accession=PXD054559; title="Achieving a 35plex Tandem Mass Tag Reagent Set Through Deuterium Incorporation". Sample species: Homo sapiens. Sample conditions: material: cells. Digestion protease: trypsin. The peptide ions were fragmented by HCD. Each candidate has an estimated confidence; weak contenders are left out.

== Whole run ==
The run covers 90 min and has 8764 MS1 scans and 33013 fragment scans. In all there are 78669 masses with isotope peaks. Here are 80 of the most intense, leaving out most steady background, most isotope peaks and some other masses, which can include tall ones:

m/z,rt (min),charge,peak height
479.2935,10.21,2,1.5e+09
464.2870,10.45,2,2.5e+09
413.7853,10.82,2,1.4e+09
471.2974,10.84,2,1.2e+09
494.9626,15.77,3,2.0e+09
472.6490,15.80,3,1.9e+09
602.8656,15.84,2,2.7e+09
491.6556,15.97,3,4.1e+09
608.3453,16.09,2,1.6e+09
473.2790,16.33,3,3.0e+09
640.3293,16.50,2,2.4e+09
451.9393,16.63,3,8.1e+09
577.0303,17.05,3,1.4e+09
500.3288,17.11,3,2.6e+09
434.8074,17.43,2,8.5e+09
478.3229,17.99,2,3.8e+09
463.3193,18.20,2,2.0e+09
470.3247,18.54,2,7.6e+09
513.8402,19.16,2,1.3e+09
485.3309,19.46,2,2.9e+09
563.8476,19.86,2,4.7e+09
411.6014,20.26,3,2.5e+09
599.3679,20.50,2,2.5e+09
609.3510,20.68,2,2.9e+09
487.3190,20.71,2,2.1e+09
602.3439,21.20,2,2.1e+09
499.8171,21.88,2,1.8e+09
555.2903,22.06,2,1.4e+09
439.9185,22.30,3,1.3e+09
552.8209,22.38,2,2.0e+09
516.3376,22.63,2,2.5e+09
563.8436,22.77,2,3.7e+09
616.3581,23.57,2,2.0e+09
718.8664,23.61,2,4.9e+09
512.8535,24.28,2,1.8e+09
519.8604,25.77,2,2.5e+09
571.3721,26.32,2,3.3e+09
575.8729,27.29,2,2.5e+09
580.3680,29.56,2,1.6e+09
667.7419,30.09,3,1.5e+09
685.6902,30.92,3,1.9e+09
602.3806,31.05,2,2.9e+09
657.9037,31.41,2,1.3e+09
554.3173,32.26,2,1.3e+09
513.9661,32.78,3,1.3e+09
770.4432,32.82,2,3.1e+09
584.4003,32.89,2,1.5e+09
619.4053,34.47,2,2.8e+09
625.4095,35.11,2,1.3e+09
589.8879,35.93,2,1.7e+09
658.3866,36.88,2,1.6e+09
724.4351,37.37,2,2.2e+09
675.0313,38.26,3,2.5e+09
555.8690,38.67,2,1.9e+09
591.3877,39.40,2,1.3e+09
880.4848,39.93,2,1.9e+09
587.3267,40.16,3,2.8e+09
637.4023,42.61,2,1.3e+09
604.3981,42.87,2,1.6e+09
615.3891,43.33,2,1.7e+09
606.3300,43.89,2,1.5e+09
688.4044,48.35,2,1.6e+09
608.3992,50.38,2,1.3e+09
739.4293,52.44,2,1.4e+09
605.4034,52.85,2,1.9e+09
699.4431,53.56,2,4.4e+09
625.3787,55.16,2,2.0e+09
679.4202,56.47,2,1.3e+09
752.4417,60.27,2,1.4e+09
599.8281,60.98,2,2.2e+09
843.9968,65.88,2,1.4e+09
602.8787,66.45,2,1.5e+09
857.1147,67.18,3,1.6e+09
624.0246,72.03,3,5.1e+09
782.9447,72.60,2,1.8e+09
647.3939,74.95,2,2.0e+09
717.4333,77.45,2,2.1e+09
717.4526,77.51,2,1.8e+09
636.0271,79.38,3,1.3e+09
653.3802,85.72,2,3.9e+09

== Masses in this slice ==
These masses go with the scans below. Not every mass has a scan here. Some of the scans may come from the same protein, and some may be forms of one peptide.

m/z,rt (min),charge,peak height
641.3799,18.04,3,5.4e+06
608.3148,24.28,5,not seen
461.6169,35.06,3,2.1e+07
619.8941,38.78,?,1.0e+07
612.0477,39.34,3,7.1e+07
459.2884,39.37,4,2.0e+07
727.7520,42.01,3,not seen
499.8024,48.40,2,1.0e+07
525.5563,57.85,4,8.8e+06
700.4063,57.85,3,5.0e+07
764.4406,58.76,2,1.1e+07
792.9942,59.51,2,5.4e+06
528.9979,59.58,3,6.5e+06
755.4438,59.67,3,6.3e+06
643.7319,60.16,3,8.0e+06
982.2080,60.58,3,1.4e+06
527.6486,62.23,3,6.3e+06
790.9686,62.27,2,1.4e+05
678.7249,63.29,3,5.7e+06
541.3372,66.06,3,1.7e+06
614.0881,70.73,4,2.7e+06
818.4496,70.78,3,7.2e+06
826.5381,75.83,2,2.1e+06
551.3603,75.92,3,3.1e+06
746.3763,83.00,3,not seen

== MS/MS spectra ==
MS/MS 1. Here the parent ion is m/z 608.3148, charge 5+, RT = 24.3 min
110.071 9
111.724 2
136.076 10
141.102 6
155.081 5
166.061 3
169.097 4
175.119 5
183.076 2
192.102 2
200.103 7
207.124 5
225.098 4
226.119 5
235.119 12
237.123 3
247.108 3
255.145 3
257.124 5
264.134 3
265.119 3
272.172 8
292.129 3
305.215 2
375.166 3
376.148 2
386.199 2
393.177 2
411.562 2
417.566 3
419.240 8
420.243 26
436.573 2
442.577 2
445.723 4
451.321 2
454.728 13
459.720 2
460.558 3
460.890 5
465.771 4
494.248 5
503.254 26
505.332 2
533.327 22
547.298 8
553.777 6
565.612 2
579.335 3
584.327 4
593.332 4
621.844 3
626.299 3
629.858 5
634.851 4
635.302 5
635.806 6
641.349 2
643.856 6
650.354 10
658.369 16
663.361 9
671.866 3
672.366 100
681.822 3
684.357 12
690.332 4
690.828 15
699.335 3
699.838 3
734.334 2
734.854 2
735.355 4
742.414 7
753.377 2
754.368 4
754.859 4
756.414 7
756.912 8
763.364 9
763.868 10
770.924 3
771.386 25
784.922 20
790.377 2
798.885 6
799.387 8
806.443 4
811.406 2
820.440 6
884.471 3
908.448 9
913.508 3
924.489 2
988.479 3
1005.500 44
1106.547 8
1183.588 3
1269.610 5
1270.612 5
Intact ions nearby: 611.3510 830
Ion assignments: 672.366: b11^2 | 1005.500: y8 | 420.243: b1 | 503.254: y8^2 | 771.386: y6 | 533.327: b2 | 784.922: b14^2 | 690.828: y11-NH3^2 | 454.728: y7^2 | 684.357: y5 | 235.119: int. PH | 763.868: y13^2 isotope | 136.076: Imm-Y | 110.071: Imm-H | 908.448: y7 | 763.364: y13^2 | 663.361: b11-H2O^2 | 1106.547: y9 | 272.172: y2 | 547.298: y4 | 799.387: y14^2 isotope | 419.240: y3 | 756.912: b13^2 isotope | 200.103: int. AQ | 756.414: b13^2 | 141.102: int. PA-CO | 820.440: b15^2 | 553.777: y9^2 | 643.856: b10^2 | 798.885: y14^2 | 155.081: int. PG | 1270.612: y10 isotope | 257.124: int. GAQ | 494.248: y8-H2O^2 | 207.124: int. PH-CO | 175.119: y1 | 226.119: int. GPA | 1269.610: y10 | 593.332: b9^2 | 584.327: b9-H2O^2 | 445.723: y7-H2O^2 | 169.097: int. PA | 735.355: y12^2 isotope | 465.771: b6^2 | 754.368: y6-NH3 | 690.332: y11-H2O^2 | 754.859: y13-NH3^2 | 634.851: b10-H2O^2 | 225.098: int. HS | 699.838: y11^2 isotope | 255.145: y2-NH3 | 626.299: y10-H2O^2 | 247.108: int. YT-H2O | 237.123: int. YT-CO | 988.479: y8-NH3 | 375.166: int. QYT-H2O | 265.119: int. YT | 264.134: int. QY-CO | 699.335: y11^2 | 913.508: b6-NH3 | 884.471: b16^2 | 292.129: int. QY | 753.377: y6-H2O | 393.177: int. QYT | 734.854: y12^2 | 790.377: y14-NH3^2 | 505.332: a2 | 386.199: y6^2 | 734.334: int. PHSHQF | 305.215: tag ion
Top hit: [TMTpro]-DLPSGRPGTTGPAGAQYTPHSHQFPR as its M+1 isotope (confident)
Source protein: Regulatory-associated protein of mTOR (RPTOR, Q8N122)

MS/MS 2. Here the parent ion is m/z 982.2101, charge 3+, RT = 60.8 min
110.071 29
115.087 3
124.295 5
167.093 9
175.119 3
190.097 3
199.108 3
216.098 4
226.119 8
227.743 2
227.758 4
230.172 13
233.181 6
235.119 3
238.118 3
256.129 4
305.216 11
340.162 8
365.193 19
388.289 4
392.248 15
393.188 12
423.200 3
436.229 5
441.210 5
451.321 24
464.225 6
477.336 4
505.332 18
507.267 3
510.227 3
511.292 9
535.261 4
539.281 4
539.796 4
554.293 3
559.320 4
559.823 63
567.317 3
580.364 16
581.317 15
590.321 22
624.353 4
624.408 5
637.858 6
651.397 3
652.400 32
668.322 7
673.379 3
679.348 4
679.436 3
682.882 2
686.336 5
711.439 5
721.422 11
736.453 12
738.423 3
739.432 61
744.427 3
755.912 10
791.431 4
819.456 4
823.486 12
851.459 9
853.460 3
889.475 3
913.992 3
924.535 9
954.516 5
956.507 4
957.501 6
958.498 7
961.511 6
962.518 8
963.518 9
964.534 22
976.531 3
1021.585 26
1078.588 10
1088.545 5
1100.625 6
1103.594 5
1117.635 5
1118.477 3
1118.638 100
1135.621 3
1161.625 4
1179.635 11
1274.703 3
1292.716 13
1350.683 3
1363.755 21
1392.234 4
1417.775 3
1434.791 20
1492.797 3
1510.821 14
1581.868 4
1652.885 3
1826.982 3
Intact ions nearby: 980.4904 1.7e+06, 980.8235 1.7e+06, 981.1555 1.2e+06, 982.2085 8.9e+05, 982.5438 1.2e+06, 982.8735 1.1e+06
Ion assignments: 1118.638: y8 | 559.823: y8^2 | 739.432: b4 | 652.400: b3 | 110.071: Imm-H | 1021.585: y7 | 451.321: y1 | 1363.755: b10 | 1434.791: b11 | 505.332: b2 | 580.364: y2 | 392.248: b1 | 1510.821: y12 | 1292.716: b9 | 823.486: y5 | 393.188: int. PTGH | 736.453: y4 | 1179.635: b8 | 305.216: tag ion | 721.422: b4-H2O | 755.912: y12^2 | 1078.588: b7 | 511.292: y7^2 | 924.535: y6 | 226.119: int. PQ | 962.518: b16^2 | 340.162: int. PQN | 1100.625: y8-H2O | 711.439: a4 | 624.408: a3 | 1103.594: y19^2 | 441.210: int. PQNT | 1581.868: y13 | 791.431: y13^2 | 1161.625: b8-H2O | 539.281: int. PPTSGV | 216.098: int. NT | 477.336: a2 | 256.129: int. PTG | 679.436: y3 | 1417.775: b11-NH3 | 1652.885: y14 | 913.992: b15^2 | 1826.982: b15 | 235.119: int. HP | 976.531: p-NH3^3 | 554.293: int. PQNTL | 199.108: int. PT | 1274.703: b9-H2O | 238.118: int. PTG-H2O | 1492.797: y12-H2O
Top hit: [TMTpro]-SLFSPQNTLAAPTGHPPTSGVEK[TMTpro] (confident)
Source protein: Regulation of nuclear pre-mRNA domain-containing protein 2 (RPRD2, Q5VT52)

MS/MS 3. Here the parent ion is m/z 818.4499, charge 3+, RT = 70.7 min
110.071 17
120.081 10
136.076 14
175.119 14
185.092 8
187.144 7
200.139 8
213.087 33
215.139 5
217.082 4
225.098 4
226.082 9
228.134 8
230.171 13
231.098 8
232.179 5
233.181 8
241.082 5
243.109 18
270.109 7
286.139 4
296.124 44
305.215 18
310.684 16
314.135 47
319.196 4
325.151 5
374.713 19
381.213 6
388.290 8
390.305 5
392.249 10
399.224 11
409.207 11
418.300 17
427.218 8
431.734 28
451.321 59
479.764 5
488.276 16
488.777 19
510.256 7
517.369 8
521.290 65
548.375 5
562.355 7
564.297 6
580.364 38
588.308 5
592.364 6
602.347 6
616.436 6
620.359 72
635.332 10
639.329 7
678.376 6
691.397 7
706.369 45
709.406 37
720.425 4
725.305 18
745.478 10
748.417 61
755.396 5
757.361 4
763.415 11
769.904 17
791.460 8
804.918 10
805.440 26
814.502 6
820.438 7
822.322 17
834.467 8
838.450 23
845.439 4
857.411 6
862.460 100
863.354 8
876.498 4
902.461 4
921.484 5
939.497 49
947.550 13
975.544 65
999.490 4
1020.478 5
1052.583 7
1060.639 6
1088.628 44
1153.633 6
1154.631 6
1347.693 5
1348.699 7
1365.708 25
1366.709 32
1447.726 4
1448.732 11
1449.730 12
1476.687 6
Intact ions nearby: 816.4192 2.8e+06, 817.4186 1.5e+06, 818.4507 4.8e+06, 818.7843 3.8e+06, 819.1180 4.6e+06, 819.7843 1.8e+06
Ion assignments: 862.460: b5 | 620.359: b3 | 521.290: b2 | 975.544: b6 | 748.417: b4 | 451.321: y1 | 939.497: y5 | 314.135: int. PDT | 1088.628: b7 | 296.124: int. PDT-H2O | 580.364: y2 | 709.406: y3 | 213.087: int. PD | 1366.709: y9 isotope | 1365.708: y9 | 838.450: y4 | 305.215: tag ion | 243.109: int. QN | 947.550: a6 | 392.249: b1 | 834.467: a5 | 185.092: int. PD-CO | 200.139: int. VQ-CO | 228.134: int. VQ | 231.098: int. TE | 427.218: int. LPDT | 1348.699: y9-H2O isotope | 1052.583: y6 | 691.397: y3-H2O | 820.438: y4-H2O | 562.355: y2-H2O | 187.144: int. TI-CO | 1154.631: y7 isotope | 592.364: a3 | 1060.639: a7 | 602.347: b3-H2O | 1153.633: y7 | 921.484: y5-H2O | 1347.693: y9-H2O | 215.139: int. TI | 720.425: a4 | 845.439: b5-NH3 | 217.082: int. DT
Top hit: [TMTpro]-SEVQNLLPDTITEEEK[TMTpro] (confident)
Source protein: Serine/threonine-protein kinase SMG1 (SMG1, Q96Q15)

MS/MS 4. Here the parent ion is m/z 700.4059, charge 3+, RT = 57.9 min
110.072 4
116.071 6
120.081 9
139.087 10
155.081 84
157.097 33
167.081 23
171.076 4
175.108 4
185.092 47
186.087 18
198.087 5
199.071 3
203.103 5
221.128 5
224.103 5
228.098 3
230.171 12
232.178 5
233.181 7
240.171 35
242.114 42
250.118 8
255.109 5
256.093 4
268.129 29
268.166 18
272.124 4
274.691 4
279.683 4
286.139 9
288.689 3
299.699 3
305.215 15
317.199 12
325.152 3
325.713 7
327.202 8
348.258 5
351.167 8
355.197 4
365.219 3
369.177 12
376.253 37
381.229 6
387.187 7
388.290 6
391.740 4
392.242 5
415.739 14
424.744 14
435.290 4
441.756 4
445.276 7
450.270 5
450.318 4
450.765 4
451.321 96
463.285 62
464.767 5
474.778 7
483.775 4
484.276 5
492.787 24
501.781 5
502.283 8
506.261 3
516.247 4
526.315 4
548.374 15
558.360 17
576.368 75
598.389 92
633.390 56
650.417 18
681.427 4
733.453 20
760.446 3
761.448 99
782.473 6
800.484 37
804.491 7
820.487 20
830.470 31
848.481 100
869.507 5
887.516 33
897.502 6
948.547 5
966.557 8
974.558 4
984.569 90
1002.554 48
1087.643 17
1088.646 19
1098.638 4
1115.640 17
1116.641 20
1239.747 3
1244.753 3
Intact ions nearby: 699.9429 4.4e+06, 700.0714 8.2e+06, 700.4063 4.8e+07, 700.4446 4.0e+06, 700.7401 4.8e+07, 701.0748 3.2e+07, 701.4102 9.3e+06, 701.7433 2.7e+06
Ion assignments: 848.481: b6 | 761.448: b5 | 451.321: y1 | 598.389: y2 | 984.569: y6 | 155.081: int. PG | 576.368: b3 | 463.285: b2 | 633.390: b4 | 1002.554: b8 | 185.092: int. SP | 242.114: int. SPG | 800.484: y4 | 376.253: b1 | 157.097: int. SP-CO | 887.516: y5 | 830.470: b6-H2O | 268.129: int. PST-H2O | 492.787: y6^2 | 167.081: int. SP-H2O | 1116.641: b9 isotope | 820.487: a6 | 733.453: a5 | 1088.646: a9 isotope | 268.166: int. PGL | 186.087: int. GQ | 1087.643: a9 | 558.360: b3-H2O | 1115.640: b9 | 548.374: a3 | 305.215: tag ion | 286.139: int. PST | 120.081: Imm-F | 966.557: y6-H2O | 445.276: b2-H2O | 387.187: int. PSTT | 782.473: y4-H2O | 224.103: int. SPG-H2O | 348.258: a1 | 203.103: int. TT | 484.276: y6-NH3^2 | 869.507: y5-H2O | 681.427: y3-H2O | 355.197: int. SPGL | 175.108: int. TT-CO | 435.290: a2 | 391.740: y4-H2O^2 | 974.558: a8 | 365.219: int. PGLP | 299.699: y2^2
Top hit: [TMTpro]-ASIGQSPGLPSTTFK[TMTpro] (confident)
Source protein: Regulation of nuclear pre-mRNA domain-containing protein 2 (RPRD2, Q5VT52)

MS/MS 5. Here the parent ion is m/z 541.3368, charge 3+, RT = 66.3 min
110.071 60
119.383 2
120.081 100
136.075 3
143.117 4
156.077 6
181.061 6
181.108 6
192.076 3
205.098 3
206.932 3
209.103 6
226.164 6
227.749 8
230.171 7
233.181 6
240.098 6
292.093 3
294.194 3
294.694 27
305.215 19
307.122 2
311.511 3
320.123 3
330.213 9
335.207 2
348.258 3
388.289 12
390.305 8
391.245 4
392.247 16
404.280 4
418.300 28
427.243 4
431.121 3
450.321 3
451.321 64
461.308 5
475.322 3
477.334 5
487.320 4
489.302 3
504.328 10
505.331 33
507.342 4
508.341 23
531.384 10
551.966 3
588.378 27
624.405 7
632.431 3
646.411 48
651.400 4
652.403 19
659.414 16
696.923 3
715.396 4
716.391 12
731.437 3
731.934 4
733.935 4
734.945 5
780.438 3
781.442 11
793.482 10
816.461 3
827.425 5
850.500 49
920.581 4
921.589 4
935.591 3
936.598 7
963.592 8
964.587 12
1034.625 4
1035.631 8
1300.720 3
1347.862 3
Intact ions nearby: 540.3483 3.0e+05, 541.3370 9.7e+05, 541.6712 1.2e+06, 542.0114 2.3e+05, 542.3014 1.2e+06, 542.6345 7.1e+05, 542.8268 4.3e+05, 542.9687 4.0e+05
Ion assignments: 120.081: Imm-F | 451.321: y1 | 110.071: Imm-H | 850.500: b5 | 646.411: b3 | 418.300: b1 | 588.378: y2 | 294.694: y2^2 | 305.215: tag ion | 659.414: y3 | 531.384: b2 | 793.482: b4 | 330.213: y3^2 | 963.592: b6 | 390.305: a1 | 226.164: y1^2 | 209.103: int. AH | 181.108: int. AH-CO | 1034.625: b7 | 935.591: a6 | 320.123: int. DFG | 205.098: int. FG
Top hit: [TMTpro]-IIDFGLAHK[TMTpro] (tentative); else [TMTpro]-LIDFGIAHK[TMTpro] (tentative)
Source protein: Death-associated protein kinase 1 (DAPK1, P53355) (or a close relative)

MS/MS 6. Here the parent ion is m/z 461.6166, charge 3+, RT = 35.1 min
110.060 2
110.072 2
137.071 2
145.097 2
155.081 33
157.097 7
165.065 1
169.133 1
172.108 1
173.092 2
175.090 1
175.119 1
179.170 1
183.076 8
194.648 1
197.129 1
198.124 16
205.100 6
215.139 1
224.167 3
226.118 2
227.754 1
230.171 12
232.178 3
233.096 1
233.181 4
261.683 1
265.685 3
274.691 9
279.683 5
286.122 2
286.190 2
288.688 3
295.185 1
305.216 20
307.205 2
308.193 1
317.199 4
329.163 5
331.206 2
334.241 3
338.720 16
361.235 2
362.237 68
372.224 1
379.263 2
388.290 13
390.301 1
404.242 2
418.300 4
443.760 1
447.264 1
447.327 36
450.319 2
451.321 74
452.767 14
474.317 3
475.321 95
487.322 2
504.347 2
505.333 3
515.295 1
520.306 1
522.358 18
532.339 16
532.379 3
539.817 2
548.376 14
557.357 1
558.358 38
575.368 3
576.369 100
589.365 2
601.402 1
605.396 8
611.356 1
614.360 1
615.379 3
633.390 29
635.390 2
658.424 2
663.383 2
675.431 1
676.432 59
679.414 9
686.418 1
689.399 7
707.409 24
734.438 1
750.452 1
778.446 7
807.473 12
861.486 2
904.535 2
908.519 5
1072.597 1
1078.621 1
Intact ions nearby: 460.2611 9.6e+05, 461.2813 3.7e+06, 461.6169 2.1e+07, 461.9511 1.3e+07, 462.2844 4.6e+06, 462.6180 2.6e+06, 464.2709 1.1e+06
Ion assignments: 576.369: b3 | 475.321: b2 | 451.321: y1 | 362.237: b1 | 676.432: y4 | 558.358: b3-H2O | 447.327: a2 | 155.081: int. AT[Dehydrated] | 707.409: b4 | 305.216: tag ion | 522.358: y2 | 338.720: y4^2 | 548.376: a3 | 807.473: y5 | 679.414: a4 | 605.396: y3 | 689.399: b4-H2O | 778.446: b5 | 205.100: int. TM-CO | 908.519: y6 | 505.333: y2-NH3 | 334.241: a1 | 504.347: y2-H2O | 404.242: y5^2 | 226.118: int. AT[Dehydrated]A | 286.122: int. MAT[Dehydrated] | 137.071: int. AT[Dehydrated]-H2O | 658.424: y4-H2O | 861.486: b6 | 261.683: y2^2 | 233.096: int. TM | 215.139: int. IT | 197.129: int. IT-H2O | 750.452: a5
Top hit: [TMTpro]-GITMAT[Dehydrated]AK[TMTpro] (fairly confident)
Source protein: Talin-1 (TLN1, Q9Y490) (or a close relative)

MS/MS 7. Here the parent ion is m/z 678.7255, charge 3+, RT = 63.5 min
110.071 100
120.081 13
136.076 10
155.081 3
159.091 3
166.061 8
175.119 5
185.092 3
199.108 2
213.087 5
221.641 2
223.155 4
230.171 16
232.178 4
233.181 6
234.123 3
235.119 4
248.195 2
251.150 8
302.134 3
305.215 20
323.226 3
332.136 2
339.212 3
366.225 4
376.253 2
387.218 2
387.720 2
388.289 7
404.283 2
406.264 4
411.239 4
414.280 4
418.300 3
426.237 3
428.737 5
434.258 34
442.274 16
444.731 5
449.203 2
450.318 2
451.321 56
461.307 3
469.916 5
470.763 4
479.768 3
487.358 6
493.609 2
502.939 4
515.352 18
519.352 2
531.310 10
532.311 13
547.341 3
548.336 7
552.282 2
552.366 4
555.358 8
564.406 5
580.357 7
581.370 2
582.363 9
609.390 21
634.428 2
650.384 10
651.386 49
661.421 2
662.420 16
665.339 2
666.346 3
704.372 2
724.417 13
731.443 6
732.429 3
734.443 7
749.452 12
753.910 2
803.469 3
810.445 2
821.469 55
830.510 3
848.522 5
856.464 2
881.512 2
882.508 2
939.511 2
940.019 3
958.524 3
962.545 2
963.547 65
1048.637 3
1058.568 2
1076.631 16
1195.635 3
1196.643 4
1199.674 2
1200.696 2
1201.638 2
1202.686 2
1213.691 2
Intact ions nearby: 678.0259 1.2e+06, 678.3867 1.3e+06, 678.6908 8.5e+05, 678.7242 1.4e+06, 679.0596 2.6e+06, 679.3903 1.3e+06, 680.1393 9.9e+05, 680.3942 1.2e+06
Ion assignments: 110.071: Imm-H | 963.547: b6 | 451.321: y1 | 821.469: y5 | 609.390: y3 | 305.215: tag ion | 515.352: b2 | 662.420: b3 | 1076.631: b7 | 120.081: Imm-F | 724.417: y4 | 749.452: b4 | 251.150: int. IH | 731.443: b4-H2O | 487.358: a2 | 848.522: b5 | 213.087: int. PD | 411.239: y5^2 | 470.763: y6-H2O^2 | 552.366: y2 | 235.119: int. HP | 223.155: int. IH-CO | 1048.637: a7 | 479.768: y6^2 | 302.134: int. SVD | 185.092: int. PD-CO | 830.510: b5-H2O | 958.524: y6 | 449.203: int. FSVD | 1213.691: b8 | 634.428: a3
Top hit: [TMTpro]-PIFSVDIHPDGTK[TMTpro] (confident)
Source protein: Protein HIRA (HIRA, P54198)

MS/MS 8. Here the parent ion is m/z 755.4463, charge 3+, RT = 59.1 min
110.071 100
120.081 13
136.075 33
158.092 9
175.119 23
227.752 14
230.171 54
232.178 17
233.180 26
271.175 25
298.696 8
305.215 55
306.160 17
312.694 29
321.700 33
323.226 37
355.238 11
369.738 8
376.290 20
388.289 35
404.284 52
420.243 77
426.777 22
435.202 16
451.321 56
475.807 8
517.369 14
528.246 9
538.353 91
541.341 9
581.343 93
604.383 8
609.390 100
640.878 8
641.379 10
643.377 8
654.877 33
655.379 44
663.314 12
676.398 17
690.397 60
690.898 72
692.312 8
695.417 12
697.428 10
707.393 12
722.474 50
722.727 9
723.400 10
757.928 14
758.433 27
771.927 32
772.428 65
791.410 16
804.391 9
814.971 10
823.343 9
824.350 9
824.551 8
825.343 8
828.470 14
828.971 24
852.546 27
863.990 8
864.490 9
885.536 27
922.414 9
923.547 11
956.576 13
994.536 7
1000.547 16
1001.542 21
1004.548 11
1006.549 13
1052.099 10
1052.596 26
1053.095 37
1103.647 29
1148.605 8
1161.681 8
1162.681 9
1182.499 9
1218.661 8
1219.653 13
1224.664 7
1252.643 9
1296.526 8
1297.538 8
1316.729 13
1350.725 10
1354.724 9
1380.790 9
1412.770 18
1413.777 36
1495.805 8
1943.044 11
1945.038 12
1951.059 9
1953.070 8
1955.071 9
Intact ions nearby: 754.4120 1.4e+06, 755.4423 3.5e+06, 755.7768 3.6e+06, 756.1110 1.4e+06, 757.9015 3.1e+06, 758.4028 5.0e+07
Ion assignments: 609.390: y3 | 581.343: b5^2 | 538.353: y2 | 420.243: b1 | 690.898: b7^2 isotope | 690.397: b7^2 | 451.321: y1 | 305.215: tag ion | 722.474: y4 | 655.379: b6^2 isotope | 136.075: Imm-Y | 654.877: b6^2 | 771.927: b8^2 | 1103.647: y7 | 852.546: b2 | 885.536: y5 | 828.971: b9^2 isotope | 426.777: b2^2 | 1412.770: y10 | 828.470: b9^2 | 120.081: Imm-F | 956.576: y6 | 1162.681: b5 isotope | 528.246: int. PPDFA | 864.490: b10^2 isotope | 1161.681: b5 | 1218.661: y8 | 824.551: a2 | 863.990: b10^2
Top hit: [TMTpro]-DK[TMTpro]PPDFAYLASK[TMTpro] (confident)
Source protein: RNA N(6)-adenosine-methyltransferase METTL16 (METTL16, Q86W50)

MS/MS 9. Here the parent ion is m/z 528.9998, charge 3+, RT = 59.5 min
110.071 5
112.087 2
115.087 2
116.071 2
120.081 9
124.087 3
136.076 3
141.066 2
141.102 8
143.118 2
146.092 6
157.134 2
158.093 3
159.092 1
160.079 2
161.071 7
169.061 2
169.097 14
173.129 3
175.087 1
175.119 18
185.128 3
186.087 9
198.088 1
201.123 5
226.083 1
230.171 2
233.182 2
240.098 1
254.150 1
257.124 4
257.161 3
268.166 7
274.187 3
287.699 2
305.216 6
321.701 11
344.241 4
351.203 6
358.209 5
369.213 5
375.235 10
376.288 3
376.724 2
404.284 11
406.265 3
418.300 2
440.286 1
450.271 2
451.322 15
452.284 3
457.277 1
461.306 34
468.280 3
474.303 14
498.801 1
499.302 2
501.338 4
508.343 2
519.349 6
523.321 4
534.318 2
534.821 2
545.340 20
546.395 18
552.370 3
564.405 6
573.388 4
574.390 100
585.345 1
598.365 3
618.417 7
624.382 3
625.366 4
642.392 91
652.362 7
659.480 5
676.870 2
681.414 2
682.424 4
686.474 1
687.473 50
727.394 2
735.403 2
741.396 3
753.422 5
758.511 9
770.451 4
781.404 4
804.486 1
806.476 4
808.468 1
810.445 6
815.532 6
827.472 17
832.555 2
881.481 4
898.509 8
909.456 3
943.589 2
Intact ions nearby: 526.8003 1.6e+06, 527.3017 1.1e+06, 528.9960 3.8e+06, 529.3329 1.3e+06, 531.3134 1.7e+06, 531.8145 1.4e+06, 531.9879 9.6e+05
Ion assignments: 574.390: b3 | 642.392: y6 | 687.473: b4 | 461.306: b2 | 545.340: y5 | 175.119: y1 | 546.395: a3 | 827.472: y8 | 474.303: y4 | 169.097: int. PA | 321.701: y6^2 | 404.284: b1 | 375.235: y3 | 758.511: b5 | 186.087: int. GQ | 898.509: y9 | 141.102: int. PA-CO | 268.166: int. PAV | 815.532: b6 | 810.445: y8-NH3 | 305.216: tag ion | 201.123: int. VT | 753.422: y7-NH3 | 369.213: int. PAVT | 659.480: a4 | 358.209: y3-NH3 | 770.451: y7 | 625.366: y6-NH3 | 523.321: p-NH3^3 | 881.481: y9-NH3 | 257.124: int. AGQ | 376.288: a1 | 158.093: y1-NH3 | 274.187: y2 | 185.128: int. LA | 468.280: int. PAVTV | 173.129: int. VT-CO | 257.161: y2-NH3 | 624.382: y6-H2O | 376.724: y7-H2O^2 | 112.087: Imm-R-NH3 | 943.589: b7 | 157.134: int. LA-CO | 457.277: y4-NH3
Top hit: [TMTpro]-VGLLAGQPAVTVR (confident)
Source protein: Serine/threonine-protein kinase SMG1 (SMG1, Q96Q15)

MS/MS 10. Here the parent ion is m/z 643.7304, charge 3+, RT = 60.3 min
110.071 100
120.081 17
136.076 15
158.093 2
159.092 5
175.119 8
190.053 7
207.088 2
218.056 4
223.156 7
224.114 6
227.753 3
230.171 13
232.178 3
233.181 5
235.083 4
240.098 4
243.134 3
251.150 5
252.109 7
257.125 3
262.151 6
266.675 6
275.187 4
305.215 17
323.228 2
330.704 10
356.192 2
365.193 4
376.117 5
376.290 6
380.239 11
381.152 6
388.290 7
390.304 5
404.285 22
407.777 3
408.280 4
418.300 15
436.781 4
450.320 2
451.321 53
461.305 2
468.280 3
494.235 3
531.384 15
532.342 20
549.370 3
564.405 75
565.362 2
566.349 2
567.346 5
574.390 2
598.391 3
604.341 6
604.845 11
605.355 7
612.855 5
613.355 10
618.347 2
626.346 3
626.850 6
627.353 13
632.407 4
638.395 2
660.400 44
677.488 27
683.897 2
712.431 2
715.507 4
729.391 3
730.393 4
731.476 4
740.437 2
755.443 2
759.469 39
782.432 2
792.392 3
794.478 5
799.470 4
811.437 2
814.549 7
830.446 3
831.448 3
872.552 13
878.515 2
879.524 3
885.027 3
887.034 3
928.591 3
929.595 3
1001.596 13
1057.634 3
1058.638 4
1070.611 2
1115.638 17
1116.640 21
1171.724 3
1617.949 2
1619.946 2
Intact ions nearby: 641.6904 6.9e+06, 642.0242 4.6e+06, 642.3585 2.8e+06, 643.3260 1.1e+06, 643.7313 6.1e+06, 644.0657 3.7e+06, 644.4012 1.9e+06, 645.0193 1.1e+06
Ion assignments: 110.071: Imm-H | 564.405: y2 | 451.321: y1 | 660.400: b3 | 759.469: b4 | 677.488: y3 | 404.285: b1 | 1116.640: b7 isotope | 532.342: b2 | 1115.638: b7 | 305.215: tag ion | 1001.596: b6 | 872.552: b5 | 223.156: int. HI-CO | 252.109: int. NH | 814.549: y4 | 376.290: a1 | 626.850: b8^2 | 224.114: int. NH-CO | 381.152: int. ENH | 251.150: int. HI | 731.476: a4 | 365.193: int. NHI | 632.407: a3 | 929.595: y5 isotope | 407.777: y4^2 | 1057.634: y6 | 243.134: int. IE | 928.591: y5 | 494.235: int. IENH | 257.125: int. QQ | 356.192: int. QQV
Top hit: [TMTpro]-VQQVIENHILK[TMTpro] (confident)
Source protein: DNA-binding protein RFXANK (RFXANK, O14593)

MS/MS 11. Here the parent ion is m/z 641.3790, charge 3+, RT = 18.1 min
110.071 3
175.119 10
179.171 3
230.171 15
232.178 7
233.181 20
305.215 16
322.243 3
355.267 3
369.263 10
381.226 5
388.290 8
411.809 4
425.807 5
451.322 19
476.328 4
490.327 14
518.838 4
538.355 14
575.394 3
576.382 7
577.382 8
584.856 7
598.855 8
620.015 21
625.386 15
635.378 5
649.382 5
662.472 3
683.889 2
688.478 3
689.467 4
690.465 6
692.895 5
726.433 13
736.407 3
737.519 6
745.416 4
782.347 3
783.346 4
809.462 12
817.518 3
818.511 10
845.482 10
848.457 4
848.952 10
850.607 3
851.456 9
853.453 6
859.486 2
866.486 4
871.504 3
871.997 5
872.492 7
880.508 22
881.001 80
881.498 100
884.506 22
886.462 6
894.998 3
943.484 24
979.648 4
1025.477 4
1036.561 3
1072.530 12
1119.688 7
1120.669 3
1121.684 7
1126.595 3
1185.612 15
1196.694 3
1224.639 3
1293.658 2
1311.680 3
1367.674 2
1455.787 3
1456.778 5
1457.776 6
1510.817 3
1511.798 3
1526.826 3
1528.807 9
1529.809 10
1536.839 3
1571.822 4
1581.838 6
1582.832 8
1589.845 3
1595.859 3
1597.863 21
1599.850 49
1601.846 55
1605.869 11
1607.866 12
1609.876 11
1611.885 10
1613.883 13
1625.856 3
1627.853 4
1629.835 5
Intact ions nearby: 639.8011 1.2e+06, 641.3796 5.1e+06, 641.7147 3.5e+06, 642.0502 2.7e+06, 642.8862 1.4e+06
Ion assignments: 943.484: y6 | 451.322: y1 | 305.215: tag ion | 1185.612: y8 | 625.386: y3 | 538.355: y2 | 490.327: b3^2 | 726.433: y4 | 1072.530: y7 | 369.263: b1^2 | 598.855: b5^2 | 737.519: b1 | 886.462: y5 | 692.895: b7^2 | 649.382: b6^2 | 425.807: b2^2 | 635.378: p-H2O^3 | 979.648: b3 | 518.838: b4^2 | 1196.694: b5 | 850.607: b2 | 736.407: b8^2 | 683.889: b7-H2O^2
Top hit: [TMTpro]-K[TMTpro]LEGC[Carbamidomethyl]TSSK[TMTpro] (confident)
Source protein: Shootin-1 (SHTN1, A0MZ66)

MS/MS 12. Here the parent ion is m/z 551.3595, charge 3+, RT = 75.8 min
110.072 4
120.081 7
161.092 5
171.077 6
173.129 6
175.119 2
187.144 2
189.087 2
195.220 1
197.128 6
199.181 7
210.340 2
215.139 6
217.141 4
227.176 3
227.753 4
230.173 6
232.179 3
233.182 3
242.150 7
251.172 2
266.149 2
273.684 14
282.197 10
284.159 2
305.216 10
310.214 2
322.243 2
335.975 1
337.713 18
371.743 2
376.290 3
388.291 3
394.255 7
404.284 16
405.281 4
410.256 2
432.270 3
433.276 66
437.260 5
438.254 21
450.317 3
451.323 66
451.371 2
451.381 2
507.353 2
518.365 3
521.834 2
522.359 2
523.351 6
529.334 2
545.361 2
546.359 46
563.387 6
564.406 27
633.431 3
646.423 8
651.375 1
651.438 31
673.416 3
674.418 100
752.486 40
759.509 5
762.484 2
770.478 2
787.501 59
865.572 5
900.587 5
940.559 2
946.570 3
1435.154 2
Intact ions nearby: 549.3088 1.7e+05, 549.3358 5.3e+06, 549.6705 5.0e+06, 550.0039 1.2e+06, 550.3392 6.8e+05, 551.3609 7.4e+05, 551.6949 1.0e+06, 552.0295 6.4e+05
Ion assignments: 674.418: b3 | 433.276: b1 | 451.323: y1 | 787.501: b4 | 546.359: b2 | 752.486: y4 | 651.438: y3 | 564.406: y2 | 305.216: tag ion | 646.423: a3 | 242.150: int. LQ | 199.181: int. LI-CO | 171.077: int. TS-H2O | 197.128: int. IT-H2O | 215.139: int. IT | 900.587: b5 | 161.092: int. TS-CO | 759.509: a4 | 865.572: y5 | 405.281: a1 | 518.365: a2 | 227.176: int. LI | 633.431: y3-H2O | 545.361: p-H2O^3 | 189.087: int. TS | 770.478: b4-NH3 | 529.334: b2-NH3 | 187.144: int. IT-CO
Top hit: [TMTpro]-QLQLITSLK[TMTpro] (confident)
Source protein: Shootin-1 (SHTN1, A0MZ66)

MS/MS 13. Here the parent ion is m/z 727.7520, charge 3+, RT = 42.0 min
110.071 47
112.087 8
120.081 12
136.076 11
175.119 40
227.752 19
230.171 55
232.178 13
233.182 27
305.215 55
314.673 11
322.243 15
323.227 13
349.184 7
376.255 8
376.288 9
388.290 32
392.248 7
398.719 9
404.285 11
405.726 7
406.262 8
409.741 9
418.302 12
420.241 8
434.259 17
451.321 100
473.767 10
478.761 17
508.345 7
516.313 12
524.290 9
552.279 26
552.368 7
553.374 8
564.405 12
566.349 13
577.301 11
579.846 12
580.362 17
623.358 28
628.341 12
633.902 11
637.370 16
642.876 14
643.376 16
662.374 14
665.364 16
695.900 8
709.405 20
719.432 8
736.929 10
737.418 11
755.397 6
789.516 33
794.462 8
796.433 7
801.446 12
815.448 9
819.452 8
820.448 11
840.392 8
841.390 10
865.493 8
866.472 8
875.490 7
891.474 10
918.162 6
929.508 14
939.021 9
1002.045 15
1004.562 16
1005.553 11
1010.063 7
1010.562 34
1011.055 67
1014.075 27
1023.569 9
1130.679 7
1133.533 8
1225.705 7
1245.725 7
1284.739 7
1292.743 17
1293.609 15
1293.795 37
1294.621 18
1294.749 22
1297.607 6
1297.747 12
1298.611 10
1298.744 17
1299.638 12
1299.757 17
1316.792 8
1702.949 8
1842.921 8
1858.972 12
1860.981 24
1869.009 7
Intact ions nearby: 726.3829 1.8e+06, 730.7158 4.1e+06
Ion assignments: 451.321: y1 | 305.215: tag ion | 623.358: b8^2 | 709.405: y3 | 434.259: b1 | 580.362: y2 | 929.508: b5-NH3 | 579.846: b7^2 | 801.446: b11^2 | 1005.553: y6-H2O | 820.448: y4-NH3 | 473.767: b5^2 | 736.929: b10^2 | 1023.569: y6 | 409.741: b4^2 | 112.087: Imm-R-NH3 | 406.262: a1 | 865.493: y12-H2O^2 | 819.452: y4-H2O | 1245.725: b8
Top hit: [TMTpro]-ELRDQIVSVQEEK[TMTpro] (confident)
Source protein: Shootin-1 (SHTN1, A0MZ66)

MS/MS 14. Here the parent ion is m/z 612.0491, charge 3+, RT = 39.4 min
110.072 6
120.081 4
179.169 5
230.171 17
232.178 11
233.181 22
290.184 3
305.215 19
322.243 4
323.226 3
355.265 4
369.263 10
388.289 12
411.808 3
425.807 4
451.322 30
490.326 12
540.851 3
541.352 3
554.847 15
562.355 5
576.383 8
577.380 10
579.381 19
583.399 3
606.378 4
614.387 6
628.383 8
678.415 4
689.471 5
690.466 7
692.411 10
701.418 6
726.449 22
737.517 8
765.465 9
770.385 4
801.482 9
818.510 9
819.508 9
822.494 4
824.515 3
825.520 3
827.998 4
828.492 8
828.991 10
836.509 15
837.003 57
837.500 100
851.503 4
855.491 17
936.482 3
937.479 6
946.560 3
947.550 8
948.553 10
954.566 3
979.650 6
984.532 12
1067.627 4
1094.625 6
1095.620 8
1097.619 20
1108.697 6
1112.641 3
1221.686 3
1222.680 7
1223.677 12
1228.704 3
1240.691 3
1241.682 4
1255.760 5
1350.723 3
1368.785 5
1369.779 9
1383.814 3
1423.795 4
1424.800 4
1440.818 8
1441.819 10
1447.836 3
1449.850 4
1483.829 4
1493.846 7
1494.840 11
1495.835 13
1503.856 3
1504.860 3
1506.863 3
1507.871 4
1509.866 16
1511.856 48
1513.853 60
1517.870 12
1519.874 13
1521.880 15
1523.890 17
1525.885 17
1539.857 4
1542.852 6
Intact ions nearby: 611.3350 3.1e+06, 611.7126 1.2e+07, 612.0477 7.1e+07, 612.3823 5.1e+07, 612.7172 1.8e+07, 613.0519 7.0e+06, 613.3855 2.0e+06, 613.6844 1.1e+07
Ion assignments: 451.322: y1 | 726.449: y3 | 1097.619: y6 | 305.215: tag ion | 579.381: y2 | 855.491: y4 | 554.847: b4^2 | 984.532: y5 | 490.326: b3^2 | 369.263: b1^2 | 692.411: b6^2 | 628.383: b5^2 | 737.517: b1 | 1108.697: b4 | 979.650: b3 | 562.355: y2-NH3 | 1255.760: b5 | 425.807: b2^2 | 606.378: p-NH3^3 | 120.081: Imm-F | 1383.814: b6
Top hit: [TMTpro]-K[TMTpro]LEEFQK[TMTpro] (confident)
Source protein: Shootin-1 (SHTN1, A0MZ66)

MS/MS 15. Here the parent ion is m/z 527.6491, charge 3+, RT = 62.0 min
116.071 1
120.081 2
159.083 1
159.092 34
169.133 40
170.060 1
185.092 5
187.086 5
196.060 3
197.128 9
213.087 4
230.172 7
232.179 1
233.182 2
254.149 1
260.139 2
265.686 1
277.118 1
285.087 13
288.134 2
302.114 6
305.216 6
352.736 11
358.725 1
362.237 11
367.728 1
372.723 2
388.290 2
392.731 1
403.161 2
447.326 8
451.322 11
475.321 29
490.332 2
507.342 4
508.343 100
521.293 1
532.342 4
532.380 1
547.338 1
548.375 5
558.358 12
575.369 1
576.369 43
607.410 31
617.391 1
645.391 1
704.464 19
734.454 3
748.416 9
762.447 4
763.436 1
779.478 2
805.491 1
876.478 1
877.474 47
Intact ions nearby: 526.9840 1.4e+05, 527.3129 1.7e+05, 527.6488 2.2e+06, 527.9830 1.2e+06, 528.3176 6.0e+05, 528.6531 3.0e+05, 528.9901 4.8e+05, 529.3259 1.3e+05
Ion assignments: 508.343: y2 | 877.474: b5 | 576.369: b3 | 169.133: int. PV-CO | 159.092: Imm-W | 607.410: y3 | 475.321: b2 | 704.464: y4 | 558.358: b3-H2O | 362.237: b1 | 451.322: y1 | 352.736: y4^2 | 197.128: int. PV | 447.326: a2 | 305.216: tag ion | 302.114: int. WD | 548.375: a3 | 185.092: int. DP-CO | 213.087: int. DP | 762.447: b4 | 734.454: a4 | 403.161: int. TWD | 288.134: int. TW | 260.139: int. TW-CO | 490.332: y2-H2O | 254.149: int. PVG
Top hit: [TMTpro]-GLTWDPVGK[TMTpro] (confident)
Source protein: Protein HIRA (HIRA, P54198)

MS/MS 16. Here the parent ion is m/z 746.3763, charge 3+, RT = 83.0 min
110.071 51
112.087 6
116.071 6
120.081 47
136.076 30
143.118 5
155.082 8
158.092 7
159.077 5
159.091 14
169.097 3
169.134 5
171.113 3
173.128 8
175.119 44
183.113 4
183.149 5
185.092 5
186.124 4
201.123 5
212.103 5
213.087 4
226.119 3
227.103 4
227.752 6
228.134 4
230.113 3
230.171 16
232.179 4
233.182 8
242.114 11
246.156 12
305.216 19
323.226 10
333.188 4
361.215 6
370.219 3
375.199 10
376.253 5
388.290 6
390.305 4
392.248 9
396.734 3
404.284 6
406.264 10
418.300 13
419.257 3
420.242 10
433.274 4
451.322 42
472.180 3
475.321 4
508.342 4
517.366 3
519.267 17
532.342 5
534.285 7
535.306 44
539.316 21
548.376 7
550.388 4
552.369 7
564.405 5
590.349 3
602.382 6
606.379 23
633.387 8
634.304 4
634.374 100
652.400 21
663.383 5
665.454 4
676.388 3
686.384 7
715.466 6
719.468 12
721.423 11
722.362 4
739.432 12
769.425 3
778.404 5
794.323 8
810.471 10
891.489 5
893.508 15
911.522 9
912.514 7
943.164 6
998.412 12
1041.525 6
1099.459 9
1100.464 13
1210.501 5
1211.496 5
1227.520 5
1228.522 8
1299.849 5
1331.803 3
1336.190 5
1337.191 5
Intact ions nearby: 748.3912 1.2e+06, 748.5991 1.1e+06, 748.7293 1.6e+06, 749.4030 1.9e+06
Ion assignments: 120.081: Imm-F | 175.119: y1 | 652.400: b3 | 539.316: b2 | 305.216: tag ion | 519.267: y4 | 893.508: b6-H2O | 159.091: Imm-W | 998.412: y8 | 739.432: b4 | 246.156: y2 | 721.423: b4-H2O | 810.471: b5 | 392.248: b1 | 911.522: b6 | 1099.459: y9 | 794.323: y6 | 158.092: y1-NH3 | 112.087: Imm-R-NH3 | 1211.496: y10-NH3 isotope | 1210.501: y10-NH3 | 1227.520: y10 | 333.188: y3 | 634.304: y5
Top hit: [TMTpro]-SFISATVQTGFC[Carbamidomethyl]DWSAR (fairly confident)
Source protein: Regulatory-associated protein of mTOR (RPTOR, Q8N122)

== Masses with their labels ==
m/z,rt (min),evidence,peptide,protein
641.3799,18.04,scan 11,[TMTpro]-K[TMTpro]LEGC[Carbamidomethyl]TSSK[TMTpro],SHTN1
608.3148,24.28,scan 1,[TMTpro]-DLPSGRPGTTGPAGAQYTPHSHQFPR as its M+1 isotope,RPTOR
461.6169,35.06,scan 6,[TMTpro]-GITMAT[Dehydrated]AK[TMTpro],TLN1 (or a close relative)
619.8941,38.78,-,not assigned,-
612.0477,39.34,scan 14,[TMTpro]-K[TMTpro]LEEFQK[TMTpro],SHTN1
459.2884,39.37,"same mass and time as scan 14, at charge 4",[TMTpro]-K[TMTpro]LEEFQK[TMTpro],SHTN1
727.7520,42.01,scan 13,[TMTpro]-ELRDQIVSVQEEK[TMTpro],SHTN1
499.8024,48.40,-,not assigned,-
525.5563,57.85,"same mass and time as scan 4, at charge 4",[TMTpro]-ASIGQSPGLPSTTFK[TMTpro],RPRD2
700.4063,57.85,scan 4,[TMTpro]-ASIGQSPGLPSTTFK[TMTpro],RPRD2
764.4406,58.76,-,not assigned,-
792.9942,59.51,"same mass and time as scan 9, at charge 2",[TMTpro]-VGLLAGQPAVTVR,SMG1
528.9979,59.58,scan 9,[TMTpro]-VGLLAGQPAVTVR,SMG1
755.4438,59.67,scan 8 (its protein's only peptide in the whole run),[TMTpro]-DK[TMTpro]PPDFAYLASK[TMTpro],METTL16 (rests on one peptide)
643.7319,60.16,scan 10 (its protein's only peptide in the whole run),[TMTpro]-VQQVIENHILK[TMTpro],RFXANK (rests on one peptide)
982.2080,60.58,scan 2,[TMTpro]-SLFSPQNTLAAPTGHPPTSGVEK[TMTpro],RPRD2
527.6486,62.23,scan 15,[TMTpro]-GLTWDPVGK[TMTpro],HIRA
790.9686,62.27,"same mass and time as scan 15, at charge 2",[TMTpro]-GLTWDPVGK[TMTpro],HIRA
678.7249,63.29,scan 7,[TMTpro]-PIFSVDIHPDGTK[TMTpro],HIRA
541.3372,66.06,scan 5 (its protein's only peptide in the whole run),[TMTpro]-IIDFGLAHK[TMTpro] (I or L uncertain),DAPK1 (or a close relative) (rests on one peptide)
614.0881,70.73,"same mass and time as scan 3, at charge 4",[TMTpro]-SEVQNLLPDTITEEEK[TMTpro],SMG1
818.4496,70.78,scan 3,[TMTpro]-SEVQNLLPDTITEEEK[TMTpro],SMG1
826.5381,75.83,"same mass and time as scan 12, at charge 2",[TMTpro]-QLQLITSLK[TMTpro],SHTN1
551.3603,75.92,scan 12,[TMTpro]-QLQLITSLK[TMTpro],SHTN1
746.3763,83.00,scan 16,[TMTpro]-SFISATVQTGFC[Carbamidomethyl]DWSAR,RPTOR

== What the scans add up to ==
- Scans 1 and 16: 2 peptides of Regulatory-associated protein of mTOR (RPTOR, Q8N122). These scans cover residues 900-925 and 949-965 of its 1335 residues.
- Scans 2 and 4: 2 peptides of Regulation of nuclear pre-mRNA domain-containing protein 2 (RPRD2, Q5VT52). These scans cover residues 609-623 and 973-995 of its 1461 residues.
- Scans 3 and 9: 2 peptides of Serine/threonine-protein kinase SMG1 (SMG1, Q96Q15). These scans cover residues 1037-1049 and 1651-1666 of its 3661 residues.
- Scans 7 and 15: 2 peptides of Protein HIRA (HIRA, P54198). These scans cover residues 15-27 and 179-187 of its 1017 residues.
- Scans 11, 12, 13 and 14: 4 peptides of Shootin-1 (SHTN1, A0MZ66). These scans cover residues 9-17, 51-57, 146-158 and 546-554 of its 631 residues.